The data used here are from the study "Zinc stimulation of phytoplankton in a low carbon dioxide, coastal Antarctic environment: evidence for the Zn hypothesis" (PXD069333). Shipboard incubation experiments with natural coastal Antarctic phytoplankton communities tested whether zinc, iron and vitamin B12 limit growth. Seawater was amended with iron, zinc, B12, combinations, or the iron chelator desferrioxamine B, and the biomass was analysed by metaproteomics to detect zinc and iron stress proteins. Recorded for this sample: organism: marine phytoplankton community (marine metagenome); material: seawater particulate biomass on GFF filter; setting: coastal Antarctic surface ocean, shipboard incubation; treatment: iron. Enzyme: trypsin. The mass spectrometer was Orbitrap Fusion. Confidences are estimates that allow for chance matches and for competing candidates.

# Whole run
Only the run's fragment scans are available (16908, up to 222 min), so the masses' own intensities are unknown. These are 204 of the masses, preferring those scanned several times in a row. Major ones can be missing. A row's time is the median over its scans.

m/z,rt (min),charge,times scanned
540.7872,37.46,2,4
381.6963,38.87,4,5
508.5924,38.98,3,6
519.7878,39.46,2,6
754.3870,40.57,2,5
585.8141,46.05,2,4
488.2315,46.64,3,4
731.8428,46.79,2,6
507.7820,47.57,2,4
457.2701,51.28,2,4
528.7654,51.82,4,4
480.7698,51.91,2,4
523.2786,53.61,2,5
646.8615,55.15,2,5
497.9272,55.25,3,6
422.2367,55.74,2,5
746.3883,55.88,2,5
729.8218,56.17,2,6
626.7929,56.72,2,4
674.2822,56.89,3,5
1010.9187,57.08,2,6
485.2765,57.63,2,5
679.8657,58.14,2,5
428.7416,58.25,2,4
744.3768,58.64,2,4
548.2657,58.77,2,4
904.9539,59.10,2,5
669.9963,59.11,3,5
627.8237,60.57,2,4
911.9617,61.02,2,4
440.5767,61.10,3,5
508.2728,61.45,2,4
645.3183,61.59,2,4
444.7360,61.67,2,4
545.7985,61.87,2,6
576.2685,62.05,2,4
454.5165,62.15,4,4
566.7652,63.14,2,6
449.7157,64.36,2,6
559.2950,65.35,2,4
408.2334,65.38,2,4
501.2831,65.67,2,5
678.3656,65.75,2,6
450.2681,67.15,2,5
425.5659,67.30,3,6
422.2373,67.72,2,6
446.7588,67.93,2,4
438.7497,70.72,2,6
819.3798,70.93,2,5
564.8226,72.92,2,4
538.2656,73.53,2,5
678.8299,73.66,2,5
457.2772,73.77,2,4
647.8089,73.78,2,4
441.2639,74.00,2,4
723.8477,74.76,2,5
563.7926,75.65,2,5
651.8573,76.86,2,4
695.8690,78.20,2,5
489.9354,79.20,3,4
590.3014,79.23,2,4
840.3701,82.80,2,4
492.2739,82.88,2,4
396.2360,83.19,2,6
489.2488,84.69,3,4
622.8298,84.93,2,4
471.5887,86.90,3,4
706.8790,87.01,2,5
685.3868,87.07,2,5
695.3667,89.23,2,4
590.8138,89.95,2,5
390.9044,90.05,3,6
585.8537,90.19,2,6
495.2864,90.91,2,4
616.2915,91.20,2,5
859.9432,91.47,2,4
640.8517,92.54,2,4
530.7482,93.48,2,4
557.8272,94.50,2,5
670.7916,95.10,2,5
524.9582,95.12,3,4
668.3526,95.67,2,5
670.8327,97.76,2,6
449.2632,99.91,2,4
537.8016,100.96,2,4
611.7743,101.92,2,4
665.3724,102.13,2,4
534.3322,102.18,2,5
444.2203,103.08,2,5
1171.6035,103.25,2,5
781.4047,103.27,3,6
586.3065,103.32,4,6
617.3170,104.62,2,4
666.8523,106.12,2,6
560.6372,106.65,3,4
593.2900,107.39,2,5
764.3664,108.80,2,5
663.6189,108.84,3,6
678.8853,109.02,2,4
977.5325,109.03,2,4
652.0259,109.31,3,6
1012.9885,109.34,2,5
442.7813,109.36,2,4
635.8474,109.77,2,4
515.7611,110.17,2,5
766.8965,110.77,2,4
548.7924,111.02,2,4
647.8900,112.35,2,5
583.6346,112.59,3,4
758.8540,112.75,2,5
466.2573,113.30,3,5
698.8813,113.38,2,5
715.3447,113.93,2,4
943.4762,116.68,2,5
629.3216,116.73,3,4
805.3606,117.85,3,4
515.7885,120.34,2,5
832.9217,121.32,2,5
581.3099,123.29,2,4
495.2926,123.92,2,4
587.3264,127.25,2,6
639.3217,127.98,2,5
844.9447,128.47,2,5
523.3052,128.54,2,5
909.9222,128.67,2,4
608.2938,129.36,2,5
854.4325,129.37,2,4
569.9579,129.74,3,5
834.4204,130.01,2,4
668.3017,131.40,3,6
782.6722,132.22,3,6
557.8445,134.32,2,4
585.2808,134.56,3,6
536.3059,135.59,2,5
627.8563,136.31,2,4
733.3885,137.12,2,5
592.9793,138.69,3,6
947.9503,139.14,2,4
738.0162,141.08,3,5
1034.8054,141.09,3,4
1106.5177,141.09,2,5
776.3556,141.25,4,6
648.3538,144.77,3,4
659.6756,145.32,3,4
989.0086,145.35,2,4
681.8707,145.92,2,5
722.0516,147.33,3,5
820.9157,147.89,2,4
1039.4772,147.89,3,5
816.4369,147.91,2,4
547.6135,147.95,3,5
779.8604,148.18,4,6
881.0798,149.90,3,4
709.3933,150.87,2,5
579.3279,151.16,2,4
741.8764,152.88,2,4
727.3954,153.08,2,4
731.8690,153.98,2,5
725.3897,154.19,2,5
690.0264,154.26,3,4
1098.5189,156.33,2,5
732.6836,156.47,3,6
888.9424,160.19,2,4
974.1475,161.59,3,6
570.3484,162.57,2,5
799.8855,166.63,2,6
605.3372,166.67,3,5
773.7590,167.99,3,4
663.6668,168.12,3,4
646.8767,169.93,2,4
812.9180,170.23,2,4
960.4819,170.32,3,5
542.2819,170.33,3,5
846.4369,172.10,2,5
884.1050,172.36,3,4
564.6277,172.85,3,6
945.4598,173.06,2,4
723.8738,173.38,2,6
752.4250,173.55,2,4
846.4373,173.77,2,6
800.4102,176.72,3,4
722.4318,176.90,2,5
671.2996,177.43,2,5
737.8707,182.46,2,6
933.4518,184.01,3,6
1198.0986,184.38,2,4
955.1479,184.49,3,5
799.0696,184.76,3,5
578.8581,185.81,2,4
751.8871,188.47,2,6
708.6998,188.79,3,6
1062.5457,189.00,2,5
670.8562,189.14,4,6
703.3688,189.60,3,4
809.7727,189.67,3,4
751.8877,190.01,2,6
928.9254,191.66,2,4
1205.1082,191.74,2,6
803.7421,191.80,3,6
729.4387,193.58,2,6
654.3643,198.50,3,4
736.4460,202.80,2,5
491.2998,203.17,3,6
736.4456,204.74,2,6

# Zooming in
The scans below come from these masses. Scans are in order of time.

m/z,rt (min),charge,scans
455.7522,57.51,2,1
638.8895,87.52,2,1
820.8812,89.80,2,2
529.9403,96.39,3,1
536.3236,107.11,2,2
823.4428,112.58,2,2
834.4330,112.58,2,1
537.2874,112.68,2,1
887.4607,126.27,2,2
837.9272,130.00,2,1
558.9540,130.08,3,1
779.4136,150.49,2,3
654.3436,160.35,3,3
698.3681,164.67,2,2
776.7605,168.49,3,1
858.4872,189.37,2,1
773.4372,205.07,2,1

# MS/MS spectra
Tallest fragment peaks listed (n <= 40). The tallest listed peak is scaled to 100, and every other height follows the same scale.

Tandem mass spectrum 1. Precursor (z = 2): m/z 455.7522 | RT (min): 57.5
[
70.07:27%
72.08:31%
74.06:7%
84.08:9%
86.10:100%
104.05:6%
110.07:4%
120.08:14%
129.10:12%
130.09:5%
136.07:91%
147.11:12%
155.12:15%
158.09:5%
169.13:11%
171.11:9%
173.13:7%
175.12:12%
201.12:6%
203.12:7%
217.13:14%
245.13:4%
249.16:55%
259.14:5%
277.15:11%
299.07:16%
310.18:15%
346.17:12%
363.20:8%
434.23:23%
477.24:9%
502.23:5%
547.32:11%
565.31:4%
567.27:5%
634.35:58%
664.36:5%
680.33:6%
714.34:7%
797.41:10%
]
Candidates:
#1 LYSIASTR | 80%
#2 IYSLGTTR | 5%
More than one peptide fits the precursor and some of the fragments.
Peak labels (best match): 74.06 -> imm. T, 86.10 -> imm. L/I, 136.07 -> imm. Y, 158.09 -> y1-NH3, 173.13 -> internal SI-CO, 175.12 -> y1, 201.12 -> internal SI, 249.16 -> a2, 259.14 -> y2-NH3, 277.15 -> b2, 346.17 -> b3-H2O, 363.20 -> y3, 434.23 -> y4, 547.32 -> y5, 634.35 -> y6, 797.41 -> y7

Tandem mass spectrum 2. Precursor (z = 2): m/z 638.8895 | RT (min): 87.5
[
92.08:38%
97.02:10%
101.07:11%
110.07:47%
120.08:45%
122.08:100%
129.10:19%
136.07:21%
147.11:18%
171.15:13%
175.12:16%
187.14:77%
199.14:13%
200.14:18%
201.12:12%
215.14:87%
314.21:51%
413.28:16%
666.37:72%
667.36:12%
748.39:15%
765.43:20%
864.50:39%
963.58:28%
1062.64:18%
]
Candidates:
#1 TIVVVVPSHGIR | 99%
Peak labels: 110.07 -> imm. H, 171.15 -> internal VV-CO, 175.12 -> y1, 187.14 -> a2, 199.14 -> internal VV, 215.14 -> b2, 314.21 -> b3, 413.28 -> b4, 666.37 -> y6, 765.43 -> y7, 864.50 -> y8, 963.58 -> y9, 1062.64 -> y10

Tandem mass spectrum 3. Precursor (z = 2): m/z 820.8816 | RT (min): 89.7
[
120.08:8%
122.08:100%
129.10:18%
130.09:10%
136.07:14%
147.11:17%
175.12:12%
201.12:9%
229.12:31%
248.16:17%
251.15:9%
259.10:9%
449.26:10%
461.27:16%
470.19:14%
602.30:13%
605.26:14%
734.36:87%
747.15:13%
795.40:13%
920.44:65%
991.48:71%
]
Candidates:
#1 LDSGNYAWGSENVTK | 99%
Peak labels: 129.10 -> y1-H2O, 130.09 -> y1-NH3, 136.07 -> imm. Y, 147.11 -> y1, 201.12 -> a2, 229.12 -> b2, 248.16 -> y2, 259.10 -> internal SGN, 461.27 -> y4, 470.19 -> b5-NH3, 734.36 -> y7, 920.44 -> y8, 991.48 -> y9

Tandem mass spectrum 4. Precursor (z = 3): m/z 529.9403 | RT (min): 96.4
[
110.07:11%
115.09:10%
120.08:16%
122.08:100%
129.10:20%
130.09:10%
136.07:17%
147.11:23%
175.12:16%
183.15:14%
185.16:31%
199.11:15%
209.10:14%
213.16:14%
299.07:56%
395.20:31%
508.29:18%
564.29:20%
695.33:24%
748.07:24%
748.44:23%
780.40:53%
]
Candidates:
#1 AHAVGQMLGNTLYGR | 99%
Peak labels: 110.07 -> imm. H, 136.07 -> imm. Y, 175.12 -> y1, 209.10 -> b2, 395.20 -> y3, 508.29 -> y4, 564.29 -> b6, 695.33 -> b7, 780.40 -> y7

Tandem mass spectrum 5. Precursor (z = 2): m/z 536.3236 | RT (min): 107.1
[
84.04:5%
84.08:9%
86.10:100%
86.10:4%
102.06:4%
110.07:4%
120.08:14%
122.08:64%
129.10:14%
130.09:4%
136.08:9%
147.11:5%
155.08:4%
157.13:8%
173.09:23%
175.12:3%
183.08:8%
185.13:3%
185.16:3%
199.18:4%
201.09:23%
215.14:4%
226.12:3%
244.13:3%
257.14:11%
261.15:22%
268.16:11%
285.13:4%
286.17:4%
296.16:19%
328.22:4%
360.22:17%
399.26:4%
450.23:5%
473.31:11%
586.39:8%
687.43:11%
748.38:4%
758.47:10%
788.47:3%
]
Candidates:
#1 EALATLIVNK | 99%
Peak labels: 84.04 -> imm. E-H2O, 84.08 -> imm. K-NH3, 86.10 -> imm. L/I, 102.06 -> a1, 129.10 -> y1-H2O, 130.09 -> y1-NH3, 147.11 -> y1, 157.13 -> internal AL-CO, 173.09 -> a2, 183.08 -> b2-H2O, 185.13 -> internal AL, 201.09 -> b2, 215.14 -> internal TL, 244.13 -> y2-NH3, 261.15 -> y2, 286.17 -> a3, 296.16 -> b3-H2O, 328.22 -> internal TLI, 360.22 -> y3, 399.26 -> internal LATL, 473.31 -> y4, 586.39 -> y5, 687.43 -> y6, 758.47 -> y7

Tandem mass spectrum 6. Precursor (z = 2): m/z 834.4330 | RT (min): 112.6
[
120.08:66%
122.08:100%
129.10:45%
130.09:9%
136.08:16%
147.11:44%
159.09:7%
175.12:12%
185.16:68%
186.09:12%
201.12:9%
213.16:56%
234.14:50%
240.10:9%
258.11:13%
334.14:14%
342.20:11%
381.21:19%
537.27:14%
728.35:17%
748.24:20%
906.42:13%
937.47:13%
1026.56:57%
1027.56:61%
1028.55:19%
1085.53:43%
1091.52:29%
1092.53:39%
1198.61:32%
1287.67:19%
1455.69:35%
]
Candidates:
#1 VLEQLTEQQPVFSK, carrying a sodium ion in place of a proton (+21.982 Da) at an undetermined site | 90%
Peak labels: 120.08 -> imm. F, 129.10 -> y1-H2O, 130.09 -> y1-NH3, 147.11 -> y1, 185.16 -> a2, 213.16 -> b2, 234.14 -> y2, 240.10 -> internal EQ-H2O, 258.11 -> internal EQ, 342.20 -> b3, 381.21 -> y3, 728.35 -> y12(2+), 1085.53 -> y9, 1091.52 -> b9, 1092.53 -> b9 M+1, 1198.61 -> y10, 1287.67 -> b11, 1455.69 -> y12

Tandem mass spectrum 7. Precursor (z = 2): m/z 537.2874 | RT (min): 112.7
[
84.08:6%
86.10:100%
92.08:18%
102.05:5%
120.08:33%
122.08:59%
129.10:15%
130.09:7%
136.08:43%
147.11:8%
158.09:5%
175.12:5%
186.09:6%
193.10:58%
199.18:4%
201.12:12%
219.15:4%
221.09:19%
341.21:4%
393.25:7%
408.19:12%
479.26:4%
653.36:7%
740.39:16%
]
Candidates:
#1 GYISPYFVK | 99%
Peak labels: 84.08 -> imm. K-NH3, 86.10 -> imm. L/I, 120.08 -> imm. F, 129.10 -> y1-H2O, 130.09 -> y1-NH3, 136.08 -> imm. Y, 147.11 -> y1, 193.10 -> a2, 201.12 -> internal IS, 221.09 -> b2, 393.25 -> y3, 408.19 -> internal PYF, 653.36 -> y5, 740.39 -> y6

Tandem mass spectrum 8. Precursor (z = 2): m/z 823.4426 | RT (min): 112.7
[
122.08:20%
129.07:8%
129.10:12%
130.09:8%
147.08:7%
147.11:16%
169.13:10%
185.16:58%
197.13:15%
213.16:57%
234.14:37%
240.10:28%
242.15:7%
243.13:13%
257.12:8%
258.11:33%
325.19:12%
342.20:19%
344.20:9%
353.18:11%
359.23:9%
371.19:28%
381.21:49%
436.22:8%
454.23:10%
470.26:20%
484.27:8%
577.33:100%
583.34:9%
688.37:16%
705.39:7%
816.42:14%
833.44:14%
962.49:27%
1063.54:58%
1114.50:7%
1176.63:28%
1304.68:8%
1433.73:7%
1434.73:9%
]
Against scan 6, the neutral mass is about 21.98 Da lighter. Recurring here: scan 6's b2, b3, y1, y2 and y3. Shifted by that mass: scan 6's y9 to 1063.54, y10 to 1176.63, y12 to 1433.73.
Candidates:
#1 VLEQLTEQQPVFSK | 99%
Peak labels: 129.10 -> y1-H2O, 130.09 -> y1-NH3, 147.11 -> y1, 169.13 -> internal PV-CO, 185.16 -> a2, 197.13 -> internal PV, 213.16 -> b2, 234.14 -> y2, 240.10 -> internal EQ-H2O, 242.15 -> internal QL, 243.13 -> internal LE, 257.12 -> internal QQ, 258.11 -> internal EQ, 325.19 -> internal QPV, 342.20 -> b3, 344.20 -> internal PVF, 353.18 -> internal LEQ-H2O, 371.19 -> internal LEQ, 381.21 -> y3, 470.26 -> b4, 484.27 -> internal LEQL, 577.33 -> y5, 583.34 -> b5, 688.37 -> y6-NH3, 705.39 -> y6, 816.42 -> y7-NH3, 833.44 -> y7, 962.49 -> y8, 1063.54 -> y9, 1176.63 -> y10, 1304.68 -> y11, 1433.73 -> y12, 1434.73 -> y12 M+1

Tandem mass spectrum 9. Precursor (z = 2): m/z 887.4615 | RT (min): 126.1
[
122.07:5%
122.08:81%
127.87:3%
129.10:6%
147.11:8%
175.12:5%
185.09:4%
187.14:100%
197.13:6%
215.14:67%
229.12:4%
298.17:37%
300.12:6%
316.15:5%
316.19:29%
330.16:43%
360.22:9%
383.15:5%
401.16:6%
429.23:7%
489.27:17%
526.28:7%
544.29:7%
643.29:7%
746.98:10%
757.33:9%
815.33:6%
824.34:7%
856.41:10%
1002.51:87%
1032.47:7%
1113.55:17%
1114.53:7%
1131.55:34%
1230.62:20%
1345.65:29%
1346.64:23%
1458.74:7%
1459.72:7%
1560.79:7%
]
Candidates: unassigned

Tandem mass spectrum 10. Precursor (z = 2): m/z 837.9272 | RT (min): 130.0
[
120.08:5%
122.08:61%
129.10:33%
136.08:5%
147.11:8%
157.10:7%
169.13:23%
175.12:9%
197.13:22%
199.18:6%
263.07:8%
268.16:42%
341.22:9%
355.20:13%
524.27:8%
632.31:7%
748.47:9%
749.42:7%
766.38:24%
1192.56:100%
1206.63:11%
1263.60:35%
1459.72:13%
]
Candidates:
#1 KSPVAPDVDLEFMAR | 90%
Peak labels: 120.08 -> imm. F, 169.13 -> internal PV-CO, 175.12 -> y1, 197.13 -> internal PV, 268.16 -> internal PVA, 355.20 -> internal SPVA, 524.27 -> y4, 632.31 -> y11(2+), 766.38 -> y6, 1192.56 -> y10, 1263.60 -> y11, 1459.72 -> y13

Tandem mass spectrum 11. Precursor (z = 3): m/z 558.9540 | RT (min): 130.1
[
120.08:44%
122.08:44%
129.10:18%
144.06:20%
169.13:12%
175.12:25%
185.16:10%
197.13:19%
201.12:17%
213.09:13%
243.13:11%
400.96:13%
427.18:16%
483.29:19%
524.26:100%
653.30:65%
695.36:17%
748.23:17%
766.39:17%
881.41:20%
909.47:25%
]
The same neutral mass as scan 10, in a different charge state and at about the same time. Shared peaks include scan 10's y1, y4 and y6.
Candidates:
#1 KSPVAPDVDLEFMAR | 99%
Peak labels: 120.08 -> imm. F, 169.13 -> internal PV-CO, 175.12 -> y1, 197.13 -> internal PV, 213.09 -> internal PD, 243.13 -> internal LE, 427.18 -> internal PDVD, 483.29 -> b5, 524.26 -> y4, 653.30 -> y5, 695.36 -> b7, 766.39 -> y6, 881.41 -> y7, 909.47 -> b9

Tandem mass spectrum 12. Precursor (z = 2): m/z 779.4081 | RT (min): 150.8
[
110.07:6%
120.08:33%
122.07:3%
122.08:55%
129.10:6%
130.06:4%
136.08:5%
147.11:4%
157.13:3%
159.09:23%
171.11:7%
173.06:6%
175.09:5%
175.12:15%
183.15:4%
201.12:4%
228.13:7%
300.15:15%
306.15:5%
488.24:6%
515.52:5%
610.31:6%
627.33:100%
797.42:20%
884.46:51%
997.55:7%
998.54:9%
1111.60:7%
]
Candidates:
#1 LGEFNLSGIPPM(ox)PR(me) | 45%
#2 LGEFNLSGIP(ox)PMPR(me) | 10%
#3 LGEFNLSGIPP(ox)MPR(me) | 10%
#4 LGEFNLSGIPPMP(ox)R(me) | 10%
These differ only in where the modification sits.
Peak labels (best match): 120.08 -> imm. F, 171.11 -> b2, 201.12 -> internal LS, 228.13 -> internal NL, 300.15 -> b3, 610.31 -> y5-NH3, 627.33 -> y5, 797.42 -> y7, 884.46 -> y8, 997.55 -> y9, 1111.60 -> y10

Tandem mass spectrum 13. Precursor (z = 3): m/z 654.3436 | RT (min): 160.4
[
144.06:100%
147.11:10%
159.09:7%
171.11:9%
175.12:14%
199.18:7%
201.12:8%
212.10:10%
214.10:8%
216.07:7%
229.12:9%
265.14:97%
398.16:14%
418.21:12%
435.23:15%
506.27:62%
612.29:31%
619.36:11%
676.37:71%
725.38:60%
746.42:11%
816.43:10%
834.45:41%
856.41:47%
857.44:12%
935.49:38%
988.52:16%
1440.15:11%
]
Candidates:
#1 DPNATIIMLGTGTGIAP(ox)FR | 75%
Peak labels: 171.11 -> internal LG, 175.12 -> y1, 212.10 -> internal PN, 398.16 -> b4, 418.21 -> y3-NH3, 435.23 -> y3, 506.27 -> y4, 612.29 -> b6, 619.36 -> y5, 676.37 -> y6, 725.38 -> b7, 816.43 -> y8-H2O, 834.45 -> y8, 856.41 -> b8, 935.49 -> y9

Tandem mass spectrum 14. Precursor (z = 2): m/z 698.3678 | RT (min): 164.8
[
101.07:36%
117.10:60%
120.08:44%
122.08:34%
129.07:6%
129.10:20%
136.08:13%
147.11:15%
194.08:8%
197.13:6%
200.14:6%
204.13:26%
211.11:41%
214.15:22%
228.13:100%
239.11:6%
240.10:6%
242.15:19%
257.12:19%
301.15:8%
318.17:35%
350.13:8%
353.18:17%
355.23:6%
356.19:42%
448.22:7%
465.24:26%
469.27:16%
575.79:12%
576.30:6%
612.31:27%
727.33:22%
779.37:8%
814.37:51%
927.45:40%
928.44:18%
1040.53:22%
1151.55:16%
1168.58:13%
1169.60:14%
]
Candidates:
#1 VQQLLSDFFNGK | 99%
Peak labels: 101.07 -> imm. Q, 120.08 -> imm. F, 129.10 -> y1-H2O, 147.11 -> y1, 200.14 -> a2, 204.13 -> y2, 211.11 -> b2-NH3, 214.15 -> internal QL-CO, 228.13 -> b2, 242.15 -> internal QL, 257.12 -> internal QQ, 301.15 -> y3-NH3, 318.17 -> y3, 350.13 -> internal SDF, 355.23 -> internal QLL, 356.19 -> b3, 448.22 -> y4-NH3, 465.24 -> y4, 469.27 -> b4, 575.79 -> y10-H2O(2+), 576.30 -> y10-NH3(2+), 612.31 -> y5, 727.33 -> y6, 814.37 -> y7, 927.45 -> y8, 1040.53 -> y9, 1151.55 -> y10-NH3, 1168.58 -> y10

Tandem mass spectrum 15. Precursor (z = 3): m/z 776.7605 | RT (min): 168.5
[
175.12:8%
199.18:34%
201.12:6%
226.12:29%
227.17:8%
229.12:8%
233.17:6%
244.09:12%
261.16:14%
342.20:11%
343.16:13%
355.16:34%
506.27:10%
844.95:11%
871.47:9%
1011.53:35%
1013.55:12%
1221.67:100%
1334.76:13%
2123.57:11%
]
Candidates:
#1 LLDAGVAPQEIPLPHEFLVNR | 90%
Peak labels: 175.12 -> y1, 199.18 -> a2, 201.12 -> internal LD-CO, 226.12 -> internal PQ, 227.17 -> b2, 229.12 -> internal LD, 233.17 -> internal FL-CO, 244.09 -> internal DAG, 261.16 -> internal FL, 342.20 -> b3, 343.16 -> internal DAGV, 355.16 -> internal PQE, 506.27 -> y8(2+), 844.95 -> y14(2+), 871.47 -> y15-H2O(2+), 1011.53 -> y8, 1221.67 -> y10, 1334.76 -> y11

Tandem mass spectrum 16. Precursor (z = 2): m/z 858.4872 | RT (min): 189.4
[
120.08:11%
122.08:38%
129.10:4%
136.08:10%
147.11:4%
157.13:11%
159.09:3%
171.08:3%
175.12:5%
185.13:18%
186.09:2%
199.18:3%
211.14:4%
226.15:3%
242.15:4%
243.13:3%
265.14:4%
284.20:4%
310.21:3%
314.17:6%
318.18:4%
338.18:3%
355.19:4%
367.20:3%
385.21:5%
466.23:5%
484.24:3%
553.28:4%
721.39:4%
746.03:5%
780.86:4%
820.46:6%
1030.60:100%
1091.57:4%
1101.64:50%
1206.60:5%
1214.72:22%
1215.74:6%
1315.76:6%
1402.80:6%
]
Candidates: no peptide assigned

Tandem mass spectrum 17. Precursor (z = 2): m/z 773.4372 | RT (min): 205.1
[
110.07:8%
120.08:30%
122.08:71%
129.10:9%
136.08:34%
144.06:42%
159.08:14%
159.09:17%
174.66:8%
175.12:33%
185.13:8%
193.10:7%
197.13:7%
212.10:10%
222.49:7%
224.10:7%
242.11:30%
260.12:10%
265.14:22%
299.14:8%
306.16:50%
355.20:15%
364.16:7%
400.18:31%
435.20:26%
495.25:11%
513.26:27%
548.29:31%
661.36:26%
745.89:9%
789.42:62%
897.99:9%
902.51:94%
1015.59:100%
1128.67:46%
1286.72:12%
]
Candidates:
#1 GTTGTILLQLLEMR | 99%
Peak labels: 159.08 -> b2, 175.12 -> y1, 242.11 -> b3-H2O, 260.12 -> b3, 299.14 -> b4-H2O, 306.16 -> y2, 400.18 -> b5-H2O, 435.20 -> y3, 513.26 -> b6-H2O, 548.29 -> y4, 789.42 -> y6, 902.51 -> y7, 1015.59 -> y8, 1128.67 -> y9

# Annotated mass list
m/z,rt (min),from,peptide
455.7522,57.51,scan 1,LYSIASTR (uncertain)
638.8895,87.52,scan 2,TIVVVVPSHGIR
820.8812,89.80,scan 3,LDSGNYAWGSENVTK
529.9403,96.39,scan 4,AHAVGQMLGNTLYGR
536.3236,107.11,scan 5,EALATLIVNK
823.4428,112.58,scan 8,VLEQLTEQQPVFSK
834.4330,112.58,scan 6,VLEQLTEQQPVFSK with a sodium ion in place of a proton (+21.982 Da) (unlocalised)
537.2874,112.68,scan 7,GYISPYFVK
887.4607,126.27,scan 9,unlabelled
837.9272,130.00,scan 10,KSPVAPDVDLEFMAR
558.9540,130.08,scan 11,KSPVAPDVDLEFMAR
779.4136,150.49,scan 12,LGEFNLSGIPPM(ox)PR(me) (only a guess)
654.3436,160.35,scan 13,DPNATIIMLGTGTGIAP(ox)FR (uncertain)
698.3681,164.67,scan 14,VQQLLSDFFNGK
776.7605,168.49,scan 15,LLDAGVAPQEIPLPHEFLVNR
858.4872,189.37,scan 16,unlabelled
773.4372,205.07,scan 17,GTTGTILLQLLEMR